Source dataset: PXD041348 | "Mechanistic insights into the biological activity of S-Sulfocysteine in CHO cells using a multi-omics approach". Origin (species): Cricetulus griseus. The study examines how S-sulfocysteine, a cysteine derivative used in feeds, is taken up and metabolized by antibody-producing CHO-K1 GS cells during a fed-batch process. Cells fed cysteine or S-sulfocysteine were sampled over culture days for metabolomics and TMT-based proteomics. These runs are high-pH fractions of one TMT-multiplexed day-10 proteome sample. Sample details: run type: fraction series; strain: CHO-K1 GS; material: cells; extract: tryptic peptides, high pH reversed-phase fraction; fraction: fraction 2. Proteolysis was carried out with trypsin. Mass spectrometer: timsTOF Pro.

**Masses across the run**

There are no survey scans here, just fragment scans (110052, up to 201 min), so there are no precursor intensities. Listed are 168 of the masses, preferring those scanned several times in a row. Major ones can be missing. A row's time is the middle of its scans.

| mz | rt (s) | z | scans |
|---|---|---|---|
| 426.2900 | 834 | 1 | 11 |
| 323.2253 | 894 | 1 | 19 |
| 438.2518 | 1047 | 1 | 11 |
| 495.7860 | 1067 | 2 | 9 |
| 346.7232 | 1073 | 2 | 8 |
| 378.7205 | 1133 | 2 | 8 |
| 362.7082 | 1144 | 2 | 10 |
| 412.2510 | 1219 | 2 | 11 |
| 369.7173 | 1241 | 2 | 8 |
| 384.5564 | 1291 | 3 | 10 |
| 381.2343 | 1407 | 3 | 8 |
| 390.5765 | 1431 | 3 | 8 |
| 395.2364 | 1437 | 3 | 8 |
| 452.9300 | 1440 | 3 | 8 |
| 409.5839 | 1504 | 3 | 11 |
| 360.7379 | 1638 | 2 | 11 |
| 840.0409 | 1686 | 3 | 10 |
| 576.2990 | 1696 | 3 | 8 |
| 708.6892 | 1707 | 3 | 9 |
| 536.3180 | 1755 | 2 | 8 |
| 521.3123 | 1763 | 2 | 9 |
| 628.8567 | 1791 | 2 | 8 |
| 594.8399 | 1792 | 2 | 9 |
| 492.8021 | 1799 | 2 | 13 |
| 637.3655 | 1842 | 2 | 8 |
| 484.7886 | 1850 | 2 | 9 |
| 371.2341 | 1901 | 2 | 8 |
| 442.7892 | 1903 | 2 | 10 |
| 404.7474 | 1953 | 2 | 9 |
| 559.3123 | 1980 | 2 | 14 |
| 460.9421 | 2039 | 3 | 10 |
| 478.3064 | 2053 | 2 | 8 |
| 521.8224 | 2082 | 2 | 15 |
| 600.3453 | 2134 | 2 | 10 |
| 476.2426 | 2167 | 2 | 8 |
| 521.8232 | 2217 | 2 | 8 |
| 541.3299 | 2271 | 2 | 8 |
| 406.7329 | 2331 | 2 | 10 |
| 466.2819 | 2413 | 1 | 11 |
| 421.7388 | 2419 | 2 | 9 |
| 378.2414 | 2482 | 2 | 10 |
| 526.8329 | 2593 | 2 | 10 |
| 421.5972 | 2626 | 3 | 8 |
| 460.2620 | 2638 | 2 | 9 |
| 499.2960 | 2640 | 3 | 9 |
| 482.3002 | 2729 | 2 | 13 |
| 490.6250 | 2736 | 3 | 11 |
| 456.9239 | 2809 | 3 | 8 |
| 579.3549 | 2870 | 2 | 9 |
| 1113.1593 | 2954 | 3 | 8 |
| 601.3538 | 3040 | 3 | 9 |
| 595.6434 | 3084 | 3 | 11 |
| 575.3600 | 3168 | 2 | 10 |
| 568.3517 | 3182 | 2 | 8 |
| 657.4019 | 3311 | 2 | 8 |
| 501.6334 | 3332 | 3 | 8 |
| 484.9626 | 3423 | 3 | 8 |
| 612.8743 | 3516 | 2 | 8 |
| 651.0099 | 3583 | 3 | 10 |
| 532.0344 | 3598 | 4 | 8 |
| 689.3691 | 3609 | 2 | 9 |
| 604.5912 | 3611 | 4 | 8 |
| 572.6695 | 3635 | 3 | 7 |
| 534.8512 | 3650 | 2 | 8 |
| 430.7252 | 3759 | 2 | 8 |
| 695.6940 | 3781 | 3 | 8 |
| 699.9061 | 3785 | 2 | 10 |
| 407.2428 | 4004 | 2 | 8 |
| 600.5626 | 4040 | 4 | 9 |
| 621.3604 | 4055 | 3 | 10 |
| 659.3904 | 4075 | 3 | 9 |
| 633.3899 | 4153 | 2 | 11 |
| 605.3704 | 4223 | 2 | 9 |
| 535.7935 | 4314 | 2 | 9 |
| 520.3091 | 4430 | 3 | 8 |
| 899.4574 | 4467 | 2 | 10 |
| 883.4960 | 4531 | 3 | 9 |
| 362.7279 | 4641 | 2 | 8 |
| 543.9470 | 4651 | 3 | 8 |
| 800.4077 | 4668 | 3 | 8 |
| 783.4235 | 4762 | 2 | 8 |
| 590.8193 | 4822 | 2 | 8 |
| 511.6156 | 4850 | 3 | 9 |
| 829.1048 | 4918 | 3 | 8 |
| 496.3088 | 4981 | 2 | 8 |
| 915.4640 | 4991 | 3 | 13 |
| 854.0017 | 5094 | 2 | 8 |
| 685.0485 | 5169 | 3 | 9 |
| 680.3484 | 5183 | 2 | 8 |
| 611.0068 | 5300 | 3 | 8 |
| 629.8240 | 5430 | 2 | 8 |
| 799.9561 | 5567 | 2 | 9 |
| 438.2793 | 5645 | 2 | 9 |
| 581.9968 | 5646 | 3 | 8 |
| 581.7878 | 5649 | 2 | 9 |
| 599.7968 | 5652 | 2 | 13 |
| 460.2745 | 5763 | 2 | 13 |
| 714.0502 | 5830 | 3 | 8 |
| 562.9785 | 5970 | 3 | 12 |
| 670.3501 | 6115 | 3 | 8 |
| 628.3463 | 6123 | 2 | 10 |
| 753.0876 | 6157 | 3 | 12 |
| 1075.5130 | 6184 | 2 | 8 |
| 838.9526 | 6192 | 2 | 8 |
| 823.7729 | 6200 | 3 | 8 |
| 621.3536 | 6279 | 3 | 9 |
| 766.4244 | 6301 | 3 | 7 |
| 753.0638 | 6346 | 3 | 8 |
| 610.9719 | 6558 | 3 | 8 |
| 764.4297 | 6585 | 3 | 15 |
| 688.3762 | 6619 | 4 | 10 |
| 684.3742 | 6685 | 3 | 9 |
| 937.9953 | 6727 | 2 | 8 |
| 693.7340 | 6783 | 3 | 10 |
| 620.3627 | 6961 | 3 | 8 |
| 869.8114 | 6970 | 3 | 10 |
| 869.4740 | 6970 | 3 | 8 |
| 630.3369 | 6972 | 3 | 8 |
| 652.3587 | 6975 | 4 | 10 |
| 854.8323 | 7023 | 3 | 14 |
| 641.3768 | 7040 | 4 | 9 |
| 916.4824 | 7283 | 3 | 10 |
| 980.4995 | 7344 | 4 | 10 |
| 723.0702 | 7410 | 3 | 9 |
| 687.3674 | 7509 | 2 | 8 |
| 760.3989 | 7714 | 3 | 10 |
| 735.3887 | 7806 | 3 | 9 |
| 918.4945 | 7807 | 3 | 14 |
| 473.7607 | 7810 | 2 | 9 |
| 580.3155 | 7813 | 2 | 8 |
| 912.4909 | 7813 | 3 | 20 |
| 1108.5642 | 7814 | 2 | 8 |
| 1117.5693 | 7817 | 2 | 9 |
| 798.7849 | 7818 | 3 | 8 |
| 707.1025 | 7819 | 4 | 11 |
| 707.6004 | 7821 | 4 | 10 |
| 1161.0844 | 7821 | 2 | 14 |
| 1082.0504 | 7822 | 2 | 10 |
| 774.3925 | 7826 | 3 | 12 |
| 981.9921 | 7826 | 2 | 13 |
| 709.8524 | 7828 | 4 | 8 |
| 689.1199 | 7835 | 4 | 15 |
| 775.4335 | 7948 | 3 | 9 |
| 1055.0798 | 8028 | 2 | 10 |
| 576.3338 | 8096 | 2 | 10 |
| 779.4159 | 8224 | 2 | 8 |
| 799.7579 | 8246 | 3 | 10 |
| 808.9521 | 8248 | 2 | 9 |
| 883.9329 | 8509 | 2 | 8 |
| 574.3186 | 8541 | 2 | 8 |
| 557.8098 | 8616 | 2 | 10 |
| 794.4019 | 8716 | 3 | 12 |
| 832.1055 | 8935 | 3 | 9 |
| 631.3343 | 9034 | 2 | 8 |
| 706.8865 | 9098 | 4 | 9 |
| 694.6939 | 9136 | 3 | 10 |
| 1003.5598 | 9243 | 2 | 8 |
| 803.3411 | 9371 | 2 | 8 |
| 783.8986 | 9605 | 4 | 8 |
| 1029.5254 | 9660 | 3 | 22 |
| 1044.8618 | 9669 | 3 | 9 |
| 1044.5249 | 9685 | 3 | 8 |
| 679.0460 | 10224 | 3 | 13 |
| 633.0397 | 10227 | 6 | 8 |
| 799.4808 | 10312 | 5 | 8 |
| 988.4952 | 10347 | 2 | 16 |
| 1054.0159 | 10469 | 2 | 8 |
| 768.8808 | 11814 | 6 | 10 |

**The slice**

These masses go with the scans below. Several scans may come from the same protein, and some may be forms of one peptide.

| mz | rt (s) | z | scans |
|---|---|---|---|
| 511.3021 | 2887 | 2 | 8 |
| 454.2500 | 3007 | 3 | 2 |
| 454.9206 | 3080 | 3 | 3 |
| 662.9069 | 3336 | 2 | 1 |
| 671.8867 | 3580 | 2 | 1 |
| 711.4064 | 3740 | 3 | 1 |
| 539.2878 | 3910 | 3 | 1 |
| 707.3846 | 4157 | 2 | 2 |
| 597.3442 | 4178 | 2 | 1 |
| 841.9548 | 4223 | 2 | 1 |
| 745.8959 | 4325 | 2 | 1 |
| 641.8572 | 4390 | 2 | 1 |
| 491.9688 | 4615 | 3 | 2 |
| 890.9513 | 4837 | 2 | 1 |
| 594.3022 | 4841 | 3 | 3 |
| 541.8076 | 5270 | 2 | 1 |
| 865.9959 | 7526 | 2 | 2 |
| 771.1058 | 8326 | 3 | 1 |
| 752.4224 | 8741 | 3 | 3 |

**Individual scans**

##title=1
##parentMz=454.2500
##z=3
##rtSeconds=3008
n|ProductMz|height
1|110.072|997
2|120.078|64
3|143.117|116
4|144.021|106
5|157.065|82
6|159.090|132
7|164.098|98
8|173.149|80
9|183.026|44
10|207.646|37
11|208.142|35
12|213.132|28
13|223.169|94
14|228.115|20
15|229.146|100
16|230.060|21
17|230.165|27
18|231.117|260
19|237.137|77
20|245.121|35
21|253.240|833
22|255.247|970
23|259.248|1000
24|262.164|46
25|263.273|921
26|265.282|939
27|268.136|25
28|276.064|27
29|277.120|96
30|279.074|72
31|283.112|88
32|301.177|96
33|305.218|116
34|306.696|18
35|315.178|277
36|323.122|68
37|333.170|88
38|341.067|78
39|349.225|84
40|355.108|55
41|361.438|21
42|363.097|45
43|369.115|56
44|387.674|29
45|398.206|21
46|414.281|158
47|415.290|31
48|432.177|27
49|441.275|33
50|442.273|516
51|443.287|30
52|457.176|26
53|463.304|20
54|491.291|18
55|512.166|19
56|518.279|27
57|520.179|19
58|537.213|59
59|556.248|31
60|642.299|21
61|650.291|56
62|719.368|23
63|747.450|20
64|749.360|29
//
Peptide: (tmtpro)-HVAVIC(cam)DSR - 95%
From: DNA-binding protein SMUBP-2 (Ighmbp2, G3IEZ7)
Annotation: y(4) (537.213), y(5) (650.291), y(6) (749.360), b(1) (442.273), b(3)++ (306.696), y(2)-NH3 (245.121), y(4)-NH3 (520.179), a(1) (414.281), imm H (110.072)

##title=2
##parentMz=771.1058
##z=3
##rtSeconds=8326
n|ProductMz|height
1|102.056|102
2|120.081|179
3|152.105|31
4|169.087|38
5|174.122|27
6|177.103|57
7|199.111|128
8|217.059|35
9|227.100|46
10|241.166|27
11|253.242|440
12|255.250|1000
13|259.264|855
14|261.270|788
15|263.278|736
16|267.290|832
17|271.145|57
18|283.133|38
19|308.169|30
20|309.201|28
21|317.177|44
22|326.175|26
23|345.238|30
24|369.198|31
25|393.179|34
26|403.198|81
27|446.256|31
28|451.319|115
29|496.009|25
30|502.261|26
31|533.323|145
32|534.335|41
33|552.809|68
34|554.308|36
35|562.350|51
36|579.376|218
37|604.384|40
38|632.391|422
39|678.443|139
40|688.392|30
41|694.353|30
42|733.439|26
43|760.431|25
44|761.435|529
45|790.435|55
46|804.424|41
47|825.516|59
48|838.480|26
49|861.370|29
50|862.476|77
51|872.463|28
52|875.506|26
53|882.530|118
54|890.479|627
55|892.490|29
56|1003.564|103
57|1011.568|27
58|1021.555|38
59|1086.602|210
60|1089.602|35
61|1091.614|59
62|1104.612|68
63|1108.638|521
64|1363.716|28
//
Peptide: (tmtpro)-VEVEEITVPEGFVQK(tmtpro) - 99%
From: L-fucose kinase (Fcsk, A0A8C2QQ86)
Annotation: y(1) (451.319), y(2) (579.376), y(3) (678.443), y(4) (825.516), y(5) (882.530), y(6) (1011.568), y(7) (1108.638), b(2) (533.323), b(3) (632.391), b(4) (761.435), b(5) (890.479), b(6) (1003.564), b(7) (1104.612), y(2)-NH3 (562.350), y(7)-NH3 (1091.614), b(5)-H2O (872.463), b(7)-H2O (1086.602), a(4) (733.439), imm E (102.056), imm F (120.081)

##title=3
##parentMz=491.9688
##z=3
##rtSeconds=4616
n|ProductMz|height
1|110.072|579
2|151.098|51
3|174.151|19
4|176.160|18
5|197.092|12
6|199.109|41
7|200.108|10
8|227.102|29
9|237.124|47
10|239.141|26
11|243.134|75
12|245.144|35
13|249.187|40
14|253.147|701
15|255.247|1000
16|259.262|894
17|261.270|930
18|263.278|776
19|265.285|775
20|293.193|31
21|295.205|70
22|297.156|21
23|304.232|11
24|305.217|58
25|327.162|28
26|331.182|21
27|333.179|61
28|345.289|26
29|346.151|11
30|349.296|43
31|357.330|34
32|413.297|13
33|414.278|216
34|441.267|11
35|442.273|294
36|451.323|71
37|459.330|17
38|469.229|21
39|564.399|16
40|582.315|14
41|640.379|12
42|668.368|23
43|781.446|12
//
Peptide: (tmtpro)-HPELEIK(tmtpro) - 98%
From: DNA-binding protein SMUBP-2 (Ighmbp2, G3IEZ7)
Annotation: y(1) (451.323), y(2) (564.399), b(1) (442.273), b(3) (668.368), b(4) (781.446), a(1) (414.278), a(3) (640.379), imm H (110.072)

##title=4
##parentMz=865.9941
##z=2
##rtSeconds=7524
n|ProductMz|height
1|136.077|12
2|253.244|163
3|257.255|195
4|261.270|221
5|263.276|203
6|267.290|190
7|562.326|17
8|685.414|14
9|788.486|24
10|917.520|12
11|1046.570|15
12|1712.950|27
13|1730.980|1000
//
Peptide: (tmtpro)-EQILEEFSK(tmtpro) - 90%
From: Heterogeneous nuclear ribonucleoprotein Q (H671_4g13231, A0A061I130)
Annotation: y(3) (685.414), b(2) (562.326), b(4) (788.486), b(5) (917.520), b(6) (1046.570), prec (1730.980)

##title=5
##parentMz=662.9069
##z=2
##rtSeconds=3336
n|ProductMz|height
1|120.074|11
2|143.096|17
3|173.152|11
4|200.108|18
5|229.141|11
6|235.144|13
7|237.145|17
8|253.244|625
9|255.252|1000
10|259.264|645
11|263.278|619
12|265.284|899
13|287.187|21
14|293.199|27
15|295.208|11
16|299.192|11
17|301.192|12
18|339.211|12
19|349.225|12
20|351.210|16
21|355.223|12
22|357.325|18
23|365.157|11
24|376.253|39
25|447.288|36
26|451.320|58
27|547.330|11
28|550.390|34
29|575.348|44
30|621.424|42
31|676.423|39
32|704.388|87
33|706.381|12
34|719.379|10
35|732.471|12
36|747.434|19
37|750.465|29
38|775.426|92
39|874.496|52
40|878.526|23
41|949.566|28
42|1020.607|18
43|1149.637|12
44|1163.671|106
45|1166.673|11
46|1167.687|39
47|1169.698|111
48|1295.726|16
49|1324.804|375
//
Peptide: (tmtpro)-AAQEAVK(tmtpro) - 85% or none of these - 15%
From: Heterogeneous nuclear ribonucleoprotein Q (H671_4g13231, A0A061I130)
Annotation: y(1) (451.320), y(2) (550.390), y(3) (621.424), y(4) (750.465), y(5) (878.526), y(6) (949.566), b(1) (376.253), b(2) (447.288), b(3) (575.348), b(4) (704.388), b(5) (775.426), b(6) (874.496), a(5) (747.434), prec (1324.804)

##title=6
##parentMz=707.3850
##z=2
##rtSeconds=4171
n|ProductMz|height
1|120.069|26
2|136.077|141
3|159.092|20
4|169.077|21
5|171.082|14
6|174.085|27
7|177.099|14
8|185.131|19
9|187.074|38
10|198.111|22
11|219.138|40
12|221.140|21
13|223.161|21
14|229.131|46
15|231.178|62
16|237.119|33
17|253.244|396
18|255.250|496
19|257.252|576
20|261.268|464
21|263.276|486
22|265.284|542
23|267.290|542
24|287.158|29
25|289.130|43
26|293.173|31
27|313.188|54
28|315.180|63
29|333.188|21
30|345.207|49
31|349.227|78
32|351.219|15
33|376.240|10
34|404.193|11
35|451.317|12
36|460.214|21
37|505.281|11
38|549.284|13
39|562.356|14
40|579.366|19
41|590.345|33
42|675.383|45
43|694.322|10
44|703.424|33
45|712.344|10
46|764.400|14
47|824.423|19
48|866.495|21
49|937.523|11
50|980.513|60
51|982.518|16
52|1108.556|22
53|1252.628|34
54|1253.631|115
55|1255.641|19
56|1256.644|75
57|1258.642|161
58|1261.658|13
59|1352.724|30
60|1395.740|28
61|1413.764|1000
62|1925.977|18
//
Peptide: (tmtpro)-EGVLYAGSGTR - 90%
From: DNA-binding protein SMUBP-2 (Ighmbp2, G3IEZ7)
Annotation: y(3) (333.188), y(8) (824.423), y(10) (980.513), b(3) (590.345), b(4) (703.424), b(5) (866.495), b(6) (937.523), y(3)-H2O (315.180), y(5)-NH3 (460.214), y(7)-NH3 (694.322), a(3) (562.356), prec (1413.764), imm Y (136.077)

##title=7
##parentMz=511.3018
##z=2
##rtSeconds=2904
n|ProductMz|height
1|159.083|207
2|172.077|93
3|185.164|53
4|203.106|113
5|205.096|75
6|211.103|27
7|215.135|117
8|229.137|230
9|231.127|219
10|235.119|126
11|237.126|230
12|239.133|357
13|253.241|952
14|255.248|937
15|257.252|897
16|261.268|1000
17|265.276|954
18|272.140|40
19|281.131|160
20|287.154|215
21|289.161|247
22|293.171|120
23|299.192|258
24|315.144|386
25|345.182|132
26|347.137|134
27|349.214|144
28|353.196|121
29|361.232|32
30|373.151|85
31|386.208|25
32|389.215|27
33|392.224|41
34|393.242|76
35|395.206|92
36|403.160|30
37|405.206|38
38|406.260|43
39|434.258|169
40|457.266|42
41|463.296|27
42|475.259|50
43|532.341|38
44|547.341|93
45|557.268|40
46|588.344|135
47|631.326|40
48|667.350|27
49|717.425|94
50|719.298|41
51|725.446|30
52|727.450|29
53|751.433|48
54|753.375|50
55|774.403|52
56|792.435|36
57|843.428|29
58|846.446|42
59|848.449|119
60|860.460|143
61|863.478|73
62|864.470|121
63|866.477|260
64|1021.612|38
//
Peptide: (tmtpro)-ELVSGGR - 85% or none of these - 15%
From: DNA replication licensing factor MCM7 (Mcm7, A0A8C2MVH8)
Annotation: y(3) (289.161), y(5) (475.259), y(6) (588.344), b(1) (434.258), b(2) (547.341), y(3)-NH3 (272.140), a(1) (406.260)

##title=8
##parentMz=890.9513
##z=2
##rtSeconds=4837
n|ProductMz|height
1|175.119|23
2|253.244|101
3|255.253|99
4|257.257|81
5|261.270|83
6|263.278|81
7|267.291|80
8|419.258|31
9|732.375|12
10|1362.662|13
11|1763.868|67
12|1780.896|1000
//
Peptide: (tmtpro)-NPQNQYPSELMR - 90%
From: DNA replication licensing factor MCM7 (Mcm7, A0A8C2MVH8)
Annotation: y(1) (175.119), y(6) (732.375), b(1) (419.258), b(9) (1362.662), prec (1780.896)

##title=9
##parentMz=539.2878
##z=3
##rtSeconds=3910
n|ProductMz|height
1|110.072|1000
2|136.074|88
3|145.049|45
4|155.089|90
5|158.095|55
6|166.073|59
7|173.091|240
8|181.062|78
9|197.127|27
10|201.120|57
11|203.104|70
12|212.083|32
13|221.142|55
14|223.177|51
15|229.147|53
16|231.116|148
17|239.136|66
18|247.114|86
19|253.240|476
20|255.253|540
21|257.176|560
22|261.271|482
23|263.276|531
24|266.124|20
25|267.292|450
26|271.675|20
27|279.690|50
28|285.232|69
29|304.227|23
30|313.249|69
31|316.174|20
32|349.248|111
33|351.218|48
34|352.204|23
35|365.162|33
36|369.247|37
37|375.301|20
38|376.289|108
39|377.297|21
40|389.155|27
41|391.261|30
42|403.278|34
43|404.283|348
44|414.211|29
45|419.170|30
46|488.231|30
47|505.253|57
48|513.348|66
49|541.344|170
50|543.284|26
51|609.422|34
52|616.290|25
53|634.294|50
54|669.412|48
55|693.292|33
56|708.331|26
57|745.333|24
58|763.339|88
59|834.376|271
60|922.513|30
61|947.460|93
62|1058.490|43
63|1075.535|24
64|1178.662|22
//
Peptide: (tmtpro)-VHQIAEEC(cam)GLR - 99%
From: DNA-binding protein SMUBP-2 (Ighmbp2, G3IEZ7)
Annotation: y(4) (505.253), y(5) (634.294), y(6) (763.339), y(7) (834.376), y(8) (947.460), y(9) (1075.535), b(1) (404.283), b(2) (541.344), y(1)-NH3 (158.095), y(4)-NH3 (488.231), y(5)-H2O (616.290), y(6)-H2O (745.333), y(9)-NH3 (1058.490), a(1) (376.289), a(2) (513.348), imm H (110.072)

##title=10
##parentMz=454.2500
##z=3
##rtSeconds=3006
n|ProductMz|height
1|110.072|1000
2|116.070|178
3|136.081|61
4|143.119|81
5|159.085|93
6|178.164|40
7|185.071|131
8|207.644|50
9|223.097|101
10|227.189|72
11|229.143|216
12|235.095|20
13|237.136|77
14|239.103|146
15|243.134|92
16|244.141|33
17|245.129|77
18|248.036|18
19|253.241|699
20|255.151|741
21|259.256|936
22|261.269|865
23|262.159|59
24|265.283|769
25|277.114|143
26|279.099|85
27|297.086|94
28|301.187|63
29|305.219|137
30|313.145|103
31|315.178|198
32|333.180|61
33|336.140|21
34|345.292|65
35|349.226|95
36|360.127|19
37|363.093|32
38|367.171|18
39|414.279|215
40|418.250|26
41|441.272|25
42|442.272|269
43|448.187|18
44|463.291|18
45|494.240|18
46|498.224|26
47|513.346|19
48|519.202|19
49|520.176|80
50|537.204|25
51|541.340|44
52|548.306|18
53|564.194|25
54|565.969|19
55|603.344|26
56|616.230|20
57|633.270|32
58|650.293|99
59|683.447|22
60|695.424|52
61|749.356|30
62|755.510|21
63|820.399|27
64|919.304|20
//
Same precursor as scan 1 and at about the same time. Shared peaks include that scan's b(1), y(4), y(5) and y(6).
Peptide: (tmtpro)-HVAVIC(cam)DSR - 99%
From: DNA-binding protein SMUBP-2 (Ighmbp2, G3IEZ7)
Annotation: y(4) (537.204), y(5) (650.293), y(6) (749.356), y(7) (820.399), b(1) (442.272), b(2) (541.340), y(2)-H2O (244.141), y(2)-NH3 (245.129), y(4)-H2O (519.202), y(4)-NH3 (520.176), y(5)-NH3 (633.270), a(1) (414.279), a(2) (513.346), internal-C(cam)DS (363.093), imm H (110.072)

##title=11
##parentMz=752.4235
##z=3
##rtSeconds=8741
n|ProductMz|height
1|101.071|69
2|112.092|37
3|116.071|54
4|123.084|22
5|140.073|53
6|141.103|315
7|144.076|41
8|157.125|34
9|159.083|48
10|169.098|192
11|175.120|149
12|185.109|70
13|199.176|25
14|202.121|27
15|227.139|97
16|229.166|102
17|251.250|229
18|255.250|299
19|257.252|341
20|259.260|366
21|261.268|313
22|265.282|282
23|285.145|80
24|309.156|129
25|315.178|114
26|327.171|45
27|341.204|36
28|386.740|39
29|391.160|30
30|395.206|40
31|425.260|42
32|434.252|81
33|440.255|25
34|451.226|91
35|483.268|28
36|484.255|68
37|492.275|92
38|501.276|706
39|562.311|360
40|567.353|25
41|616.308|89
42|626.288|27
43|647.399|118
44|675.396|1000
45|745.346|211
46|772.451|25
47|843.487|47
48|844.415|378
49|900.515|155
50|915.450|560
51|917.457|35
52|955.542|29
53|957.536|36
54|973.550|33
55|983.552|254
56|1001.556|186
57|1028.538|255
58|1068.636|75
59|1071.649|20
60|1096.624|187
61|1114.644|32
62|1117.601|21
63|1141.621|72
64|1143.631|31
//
Peptide: (tmtpro)-EQIPAGTLLLAVEDPQTR - 99%
From: L-fucose kinase (Fcsk, A0A8C2QQ86)
Annotation: y(1) (175.120), y(4) (501.276), y(5) (616.308), y(6) (745.346), y(7) (844.415), y(8) (915.450), y(9) (1028.538), y(10) (1141.621), b(1) (434.252), b(2) (562.311), b(3) (675.396), b(4) (772.451), b(5) (843.487), b(6) (900.515), b(7) (1001.556), b(8) (1114.644), y(4)-H2O (483.268), y(4)-NH3 (484.255), b(7)-H2O (983.552), b(8)-H2O (1096.624), a(3) (647.399), internal-PA-CO (141.103), internal-PA (169.098), imm Q (101.071)

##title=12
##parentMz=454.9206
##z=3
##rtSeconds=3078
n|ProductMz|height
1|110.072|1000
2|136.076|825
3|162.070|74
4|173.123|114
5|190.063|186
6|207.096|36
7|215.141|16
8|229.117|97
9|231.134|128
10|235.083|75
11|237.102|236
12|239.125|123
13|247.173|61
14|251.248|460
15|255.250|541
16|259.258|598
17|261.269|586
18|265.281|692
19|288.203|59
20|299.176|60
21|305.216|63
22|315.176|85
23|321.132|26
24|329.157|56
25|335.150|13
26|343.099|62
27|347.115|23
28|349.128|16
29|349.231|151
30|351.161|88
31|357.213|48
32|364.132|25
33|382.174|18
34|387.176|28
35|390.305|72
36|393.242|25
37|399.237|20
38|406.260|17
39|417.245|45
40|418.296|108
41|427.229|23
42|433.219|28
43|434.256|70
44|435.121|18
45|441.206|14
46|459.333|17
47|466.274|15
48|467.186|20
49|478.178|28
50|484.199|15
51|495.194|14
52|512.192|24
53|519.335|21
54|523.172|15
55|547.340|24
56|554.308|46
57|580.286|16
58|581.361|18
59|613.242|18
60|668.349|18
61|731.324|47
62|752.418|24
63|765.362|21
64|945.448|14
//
Peptide: (tmtpro)-LYNNHEIR - 99%
From: Heterogeneous nuclear ribonucleoprotein Q (H671_4g13231, A0A061I130)
Annotation: y(2) (288.203), y(3) (417.245), y(4) (554.308), y(5) (668.349), y(7) (945.448), b(1) (418.296), b(2) (581.361), y(3)-H2O (399.237), y(6)-NH3 (765.362), a(1) (390.305), internal-NNHE (495.194), imm H (110.072), imm Y (136.076), cleaved tag (305.216)

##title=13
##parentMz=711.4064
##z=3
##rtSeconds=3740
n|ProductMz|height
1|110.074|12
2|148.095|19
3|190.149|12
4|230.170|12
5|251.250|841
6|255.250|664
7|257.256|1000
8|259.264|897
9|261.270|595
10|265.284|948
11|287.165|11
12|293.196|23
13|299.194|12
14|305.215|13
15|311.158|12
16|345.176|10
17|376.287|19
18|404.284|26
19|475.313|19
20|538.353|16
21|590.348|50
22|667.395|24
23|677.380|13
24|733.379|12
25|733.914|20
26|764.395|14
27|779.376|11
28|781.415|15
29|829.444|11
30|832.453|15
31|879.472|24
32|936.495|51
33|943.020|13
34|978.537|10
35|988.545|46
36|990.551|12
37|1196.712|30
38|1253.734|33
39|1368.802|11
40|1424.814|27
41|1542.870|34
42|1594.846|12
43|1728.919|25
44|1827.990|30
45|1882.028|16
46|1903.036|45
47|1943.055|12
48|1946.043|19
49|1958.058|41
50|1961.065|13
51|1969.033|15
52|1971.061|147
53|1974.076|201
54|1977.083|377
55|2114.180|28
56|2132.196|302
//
Peptide: (tmtpro)-VADSSK(tmtpro)GPDESK(tmtpro) - 90%
From: Heterogeneous nuclear ribonucleoprotein Q (H671_4g13231, A0A061I130)
Annotation: y(2) (538.353), y(3) (667.395), y(5) (879.472), y(6) (936.495), y(7) (1368.802), y(9) (1542.870), y(10)++ (829.444), y(11) (1728.919), b(1) (404.284), b(2) (475.313), b(3) (590.348), b(4) (677.380), b(6) (1196.712), b(7) (1253.734), b(10) (1594.846), b(11)-H2O++ (832.453), a(1) (376.287), prec (2132.196), cleaved tag (305.215)

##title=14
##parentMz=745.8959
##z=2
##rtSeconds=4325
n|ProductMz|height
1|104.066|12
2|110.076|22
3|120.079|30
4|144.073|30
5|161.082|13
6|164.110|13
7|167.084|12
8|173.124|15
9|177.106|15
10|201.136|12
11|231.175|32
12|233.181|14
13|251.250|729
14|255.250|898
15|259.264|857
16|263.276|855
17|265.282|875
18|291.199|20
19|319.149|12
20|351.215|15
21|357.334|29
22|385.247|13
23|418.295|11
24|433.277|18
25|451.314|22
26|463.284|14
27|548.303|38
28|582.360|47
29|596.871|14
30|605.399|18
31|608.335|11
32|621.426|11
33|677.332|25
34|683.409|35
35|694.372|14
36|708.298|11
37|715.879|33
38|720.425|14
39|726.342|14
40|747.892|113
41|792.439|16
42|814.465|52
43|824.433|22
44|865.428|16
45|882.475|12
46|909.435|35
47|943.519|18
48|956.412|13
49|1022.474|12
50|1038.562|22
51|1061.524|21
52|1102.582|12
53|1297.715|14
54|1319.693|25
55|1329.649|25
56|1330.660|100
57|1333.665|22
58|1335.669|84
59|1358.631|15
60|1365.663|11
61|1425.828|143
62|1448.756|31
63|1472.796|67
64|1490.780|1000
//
Peptide: (tmtpro)-QDEMTMK(tmtpro) - 90%
From: L-fucose kinase (Fcsk, A0A8C2QQ86)
Annotation: y(1) (451.314), y(2) (582.360), y(3) (683.409), b(1) (433.277), b(2) (548.303), b(3) (677.332), b(5) (909.435), b(6)-H2O (1022.474), prec (1490.780)

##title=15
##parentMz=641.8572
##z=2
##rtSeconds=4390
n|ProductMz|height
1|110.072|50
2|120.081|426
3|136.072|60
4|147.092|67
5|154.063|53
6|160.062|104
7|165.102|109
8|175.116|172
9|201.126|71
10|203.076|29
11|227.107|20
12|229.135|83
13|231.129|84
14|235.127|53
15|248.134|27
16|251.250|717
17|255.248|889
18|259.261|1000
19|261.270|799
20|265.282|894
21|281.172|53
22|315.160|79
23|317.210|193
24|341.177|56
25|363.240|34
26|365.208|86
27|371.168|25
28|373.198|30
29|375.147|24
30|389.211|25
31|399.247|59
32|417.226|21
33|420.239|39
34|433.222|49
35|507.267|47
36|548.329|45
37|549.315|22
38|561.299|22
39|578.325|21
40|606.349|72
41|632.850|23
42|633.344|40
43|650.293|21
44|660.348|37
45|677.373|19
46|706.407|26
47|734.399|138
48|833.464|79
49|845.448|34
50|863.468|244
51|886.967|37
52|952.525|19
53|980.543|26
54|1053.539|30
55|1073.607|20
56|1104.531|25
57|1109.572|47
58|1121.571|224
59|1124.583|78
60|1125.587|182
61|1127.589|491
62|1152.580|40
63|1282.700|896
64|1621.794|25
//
Peptide: (tmtpro)-DSVQVFQR - 99%
From: L-fucose kinase (Fcsk, A0A8C2QQ86)
Annotation: y(1) (175.116), y(4) (549.315), y(5) (677.373), y(7) (863.468), b(1) (420.239), b(2) (507.267), b(3) (606.349), b(4) (734.399), b(5) (833.464), b(6) (980.543), y(3)-NH3 (433.222), y(5)-NH3 (660.348), y(7)-H2O (845.448), a(4) (706.407), prec-H2O++ (632.850), prec-NH3++ (633.344), prec (1282.700), imm F (120.081)

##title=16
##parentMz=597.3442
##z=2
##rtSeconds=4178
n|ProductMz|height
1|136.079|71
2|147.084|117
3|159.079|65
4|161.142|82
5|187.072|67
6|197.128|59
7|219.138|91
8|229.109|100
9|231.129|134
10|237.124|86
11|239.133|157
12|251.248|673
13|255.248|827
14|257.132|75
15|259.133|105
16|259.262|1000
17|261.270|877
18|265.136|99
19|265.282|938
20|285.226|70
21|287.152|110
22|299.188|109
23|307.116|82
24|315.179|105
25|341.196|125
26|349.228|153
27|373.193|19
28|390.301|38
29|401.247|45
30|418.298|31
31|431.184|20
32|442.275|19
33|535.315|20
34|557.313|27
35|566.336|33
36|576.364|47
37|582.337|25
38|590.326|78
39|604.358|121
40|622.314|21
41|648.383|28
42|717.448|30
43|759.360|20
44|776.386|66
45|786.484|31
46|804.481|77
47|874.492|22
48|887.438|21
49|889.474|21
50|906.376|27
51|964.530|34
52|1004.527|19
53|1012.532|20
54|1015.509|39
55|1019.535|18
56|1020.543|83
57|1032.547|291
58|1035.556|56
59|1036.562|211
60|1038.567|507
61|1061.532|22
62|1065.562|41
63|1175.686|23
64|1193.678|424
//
Peptide: (tmtpro)-LGELSSQR - 90%
From: DNA-binding protein SMUBP-2 (Ighmbp2, G3IEZ7)
Annotation: y(5) (590.326), y(7) (776.386), b(1) (418.298), b(3) (604.358), b(4) (717.448), b(5) (804.481), y(5)-NH3++ (287.152), y(7)-NH3 (759.360), a(1) (390.301), a(3) (576.364), prec (1193.678)

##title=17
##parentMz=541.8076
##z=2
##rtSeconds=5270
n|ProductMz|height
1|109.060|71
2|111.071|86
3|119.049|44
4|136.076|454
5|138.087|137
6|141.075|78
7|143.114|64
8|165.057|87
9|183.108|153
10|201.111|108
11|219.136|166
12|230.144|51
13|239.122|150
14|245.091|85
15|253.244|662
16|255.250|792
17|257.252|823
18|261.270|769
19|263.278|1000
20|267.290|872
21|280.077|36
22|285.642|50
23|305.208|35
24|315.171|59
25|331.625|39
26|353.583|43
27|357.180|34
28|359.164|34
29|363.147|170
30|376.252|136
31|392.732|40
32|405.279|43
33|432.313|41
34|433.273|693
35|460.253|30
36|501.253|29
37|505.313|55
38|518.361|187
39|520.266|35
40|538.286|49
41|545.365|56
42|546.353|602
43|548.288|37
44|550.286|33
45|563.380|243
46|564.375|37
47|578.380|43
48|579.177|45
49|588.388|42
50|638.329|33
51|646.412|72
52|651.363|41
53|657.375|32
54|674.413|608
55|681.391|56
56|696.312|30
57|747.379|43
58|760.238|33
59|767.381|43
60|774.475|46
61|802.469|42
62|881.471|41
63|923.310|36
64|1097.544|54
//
Peptide: (tmtpro)-AGIQQVY - 90%
From: Cullin-1 (Cul1, G3GXG0)
Annotation: b(1) (376.252), b(2) (433.273), b(3) (546.353), b(4) (674.413), b(5) (802.469), a(2) (405.279), a(3) (518.361), a(5) (774.475), imm Y (136.076)

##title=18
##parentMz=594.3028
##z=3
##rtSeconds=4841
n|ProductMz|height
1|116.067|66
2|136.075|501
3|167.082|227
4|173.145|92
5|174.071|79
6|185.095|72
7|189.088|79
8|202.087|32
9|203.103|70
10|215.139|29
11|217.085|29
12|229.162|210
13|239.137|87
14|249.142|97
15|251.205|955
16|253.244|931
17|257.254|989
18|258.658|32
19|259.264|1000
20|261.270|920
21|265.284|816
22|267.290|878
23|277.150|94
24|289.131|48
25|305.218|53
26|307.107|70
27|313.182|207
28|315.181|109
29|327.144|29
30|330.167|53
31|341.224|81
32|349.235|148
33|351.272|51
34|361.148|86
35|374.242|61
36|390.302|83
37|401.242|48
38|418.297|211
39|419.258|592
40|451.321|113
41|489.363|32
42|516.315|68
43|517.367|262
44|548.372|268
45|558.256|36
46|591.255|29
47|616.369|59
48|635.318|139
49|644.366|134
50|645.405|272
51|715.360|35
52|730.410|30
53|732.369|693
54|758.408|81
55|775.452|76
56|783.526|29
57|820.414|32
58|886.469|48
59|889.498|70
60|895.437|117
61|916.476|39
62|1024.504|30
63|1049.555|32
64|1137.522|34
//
Peptide: (tmtpro)-NPQNQYPSELMR - 99%
From: DNA replication licensing factor MCM7 (Mcm7, A0A8C2MVH8)
Annotation: y(5) (635.318), y(6) (732.369), y(7) (895.437), y(9) (1137.522), b(1) (419.258), b(2) (516.315), b(3) (644.366), b(4) (758.408), b(5) (886.469), y(2)-NH3 (289.131), a(3) (616.369), imm Y (136.075)

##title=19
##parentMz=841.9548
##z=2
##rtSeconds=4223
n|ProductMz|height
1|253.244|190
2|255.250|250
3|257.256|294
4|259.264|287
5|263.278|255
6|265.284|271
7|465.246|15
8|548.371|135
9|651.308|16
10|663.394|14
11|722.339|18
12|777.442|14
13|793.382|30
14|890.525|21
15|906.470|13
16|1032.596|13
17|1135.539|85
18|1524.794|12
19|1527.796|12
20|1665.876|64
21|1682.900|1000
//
Peptide: (tmtpro)-C(cam)GEAALNDPK(tmtpro) - 90%
From: Cullin-1 (Cul1, G3GXG0)
Annotation: y(2) (548.371), y(3) (663.394), y(4) (777.442), y(5) (890.525), y(7) (1032.596), b(1) (465.246), b(3) (651.308), b(4) (722.339), b(5) (793.382), b(6) (906.470), b(8) (1135.539), prec (1682.900)

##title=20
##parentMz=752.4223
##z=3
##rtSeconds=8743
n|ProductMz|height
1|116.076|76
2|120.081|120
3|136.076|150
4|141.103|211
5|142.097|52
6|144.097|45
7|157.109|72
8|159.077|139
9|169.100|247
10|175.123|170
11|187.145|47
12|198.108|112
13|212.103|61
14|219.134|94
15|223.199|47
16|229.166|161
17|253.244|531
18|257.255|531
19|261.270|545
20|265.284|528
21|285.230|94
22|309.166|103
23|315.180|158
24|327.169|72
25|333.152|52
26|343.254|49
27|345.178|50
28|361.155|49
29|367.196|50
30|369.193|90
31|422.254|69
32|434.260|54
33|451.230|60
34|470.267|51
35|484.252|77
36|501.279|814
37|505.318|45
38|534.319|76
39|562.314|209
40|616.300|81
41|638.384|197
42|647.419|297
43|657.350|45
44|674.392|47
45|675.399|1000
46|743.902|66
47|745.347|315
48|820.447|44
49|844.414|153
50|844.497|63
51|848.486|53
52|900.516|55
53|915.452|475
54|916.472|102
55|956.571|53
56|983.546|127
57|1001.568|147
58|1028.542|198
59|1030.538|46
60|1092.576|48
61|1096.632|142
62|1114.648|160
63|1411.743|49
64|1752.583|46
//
Same precursor as scan 11 and at about the same time. The peaks in common include that scan's b(7), b(8), y(4), y(5), y(6), y(7), y(8) and y(9).
Peptide: (tmtpro)-EQIPAGTLLLAVEDPQTR - 99%
From: L-fucose kinase (Fcsk, A0A8C2QQ86)
Annotation: y(4) (501.279), y(5) (616.300), y(6) (745.347), y(7) (844.414), y(8) (915.452), y(9) (1028.542), b(1) (434.260), b(2) (562.314), b(3) (675.399), b(6) (900.516), b(7) (1001.568), b(8) (1114.648), y(1)-H2O (157.109), y(4)-NH3 (484.252), b(7)-H2O (983.546), b(8)-H2O (1096.632), a(2) (534.319), internal-GT (159.077), internal-PQT (327.169)

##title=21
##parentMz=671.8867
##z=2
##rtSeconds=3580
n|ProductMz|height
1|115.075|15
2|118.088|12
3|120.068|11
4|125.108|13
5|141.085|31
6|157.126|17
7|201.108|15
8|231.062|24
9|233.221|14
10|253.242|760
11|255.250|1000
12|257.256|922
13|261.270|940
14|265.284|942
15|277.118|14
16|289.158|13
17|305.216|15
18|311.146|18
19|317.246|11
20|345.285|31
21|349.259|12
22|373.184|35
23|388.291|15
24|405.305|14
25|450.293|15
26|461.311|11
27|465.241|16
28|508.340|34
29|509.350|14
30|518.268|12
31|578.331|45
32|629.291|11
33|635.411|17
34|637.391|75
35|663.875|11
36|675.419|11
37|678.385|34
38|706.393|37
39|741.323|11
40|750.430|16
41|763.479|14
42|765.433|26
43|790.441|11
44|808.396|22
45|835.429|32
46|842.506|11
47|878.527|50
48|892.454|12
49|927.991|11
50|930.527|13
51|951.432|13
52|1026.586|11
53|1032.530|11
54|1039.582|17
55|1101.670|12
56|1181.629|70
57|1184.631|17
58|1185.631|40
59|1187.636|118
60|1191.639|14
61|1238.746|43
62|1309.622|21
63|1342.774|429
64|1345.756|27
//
Peptide: (tmtpro)-C(cam)LAEGGK(tmtpro) - 85% or (tmtpro)-C(cam)LAGEGK(tmtpro) - 5%
The order of two neighbouring residues is in doubt.
From: von Willebrand factor (I79_001376, G3GUL3)
Annotation (top candidate): y(2) (508.340), y(5) (765.433), y(6) (878.527), b(1) (465.241), b(2) (578.331), b(5) (835.429), b(6) (892.454), cleaved tag (305.216)

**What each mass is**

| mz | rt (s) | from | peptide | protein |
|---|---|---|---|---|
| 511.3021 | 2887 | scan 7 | (tmtpro)-ELVSGGR | Mcm7 |
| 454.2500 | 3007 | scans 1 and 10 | (tmtpro)-HVAVIC(cam)DSR | Ighmbp2 |
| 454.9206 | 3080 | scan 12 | (tmtpro)-LYNNHEIR | Heterogeneous nuclear ribonucleoprotein Q (A0A061I130) |
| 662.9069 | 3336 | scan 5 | (tmtpro)-AAQEAVK(tmtpro) | Heterogeneous nuclear ribonucleoprotein Q (A0A061I130) |
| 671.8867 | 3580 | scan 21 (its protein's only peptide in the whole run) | (tmtpro)-C(cam)LAEGGK(tmtpro) | von Willebrand factor (G3GUL3) (rests on one peptide) |
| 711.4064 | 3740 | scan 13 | (tmtpro)-VADSSK(tmtpro)GPDESK(tmtpro) | Heterogeneous nuclear ribonucleoprotein Q (A0A061I130) |
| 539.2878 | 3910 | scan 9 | (tmtpro)-VHQIAEEC(cam)GLR | Ighmbp2 |
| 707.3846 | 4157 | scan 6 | (tmtpro)-EGVLYAGSGTR | Ighmbp2 |
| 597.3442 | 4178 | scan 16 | (tmtpro)-LGELSSQR | Ighmbp2 |
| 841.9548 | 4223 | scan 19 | (tmtpro)-C(cam)GEAALNDPK(tmtpro) | Cul1 |
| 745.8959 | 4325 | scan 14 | (tmtpro)-QDEMTMK(tmtpro) | Fcsk |
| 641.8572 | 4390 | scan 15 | (tmtpro)-DSVQVFQR | Fcsk |
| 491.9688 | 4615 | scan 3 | (tmtpro)-HPELEIK(tmtpro) | Ighmbp2 |
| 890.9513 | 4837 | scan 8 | (tmtpro)-NPQNQYPSELMR | Mcm7 |
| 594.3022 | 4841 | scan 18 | (tmtpro)-NPQNQYPSELMR | Mcm7 |
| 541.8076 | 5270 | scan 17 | (tmtpro)-AGIQQVY | Cul1 |
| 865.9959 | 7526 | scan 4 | (tmtpro)-EQILEEFSK(tmtpro) | Heterogeneous nuclear ribonucleoprotein Q (A0A061I130) |
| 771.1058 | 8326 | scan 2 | (tmtpro)-VEVEEITVPEGFVQK(tmtpro) | Fcsk |
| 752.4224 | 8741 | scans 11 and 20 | (tmtpro)-EQIPAGTLLLAVEDPQTR | Fcsk |

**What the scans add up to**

- Scans 1, 3, 6, 9, 10 and 16: 5 peptides of DNA-binding protein SMUBP-2 (Ighmbp2, G3IEZ7). These scans cover residues 555-561, 606-614, 752-762, 939-949 and 969-976 of its 987 residues.
- Scans 2, 11, 14, 15 and 20: 4 peptides of L-fucose kinase (Fcsk, A0A8C2QQ86). These scans cover residues 20-27, 36-53, 768-774 and 908-922 of its 1090 residues.
- Scans 4, 5, 12 and 13: 4 peptides of Heterogeneous nuclear ribonucleoprotein Q (H671_4g13231, A0A061I130). These scans cover residues 118-129, 221-235 and 263-271 of its 568 residues.
- Scans 7, 8 and 18: 2 peptides of DNA replication licensing factor MCM7 (Mcm7, A0A8C2MVH8). These scans cover residues 121-132 and 667-673 of its 719 residues.
- Scans 17 and 19: 2 peptides of Cullin-1 (Cul1, G3GXG0). These scans cover residues 26-32 and 355-364 of its 776 residues.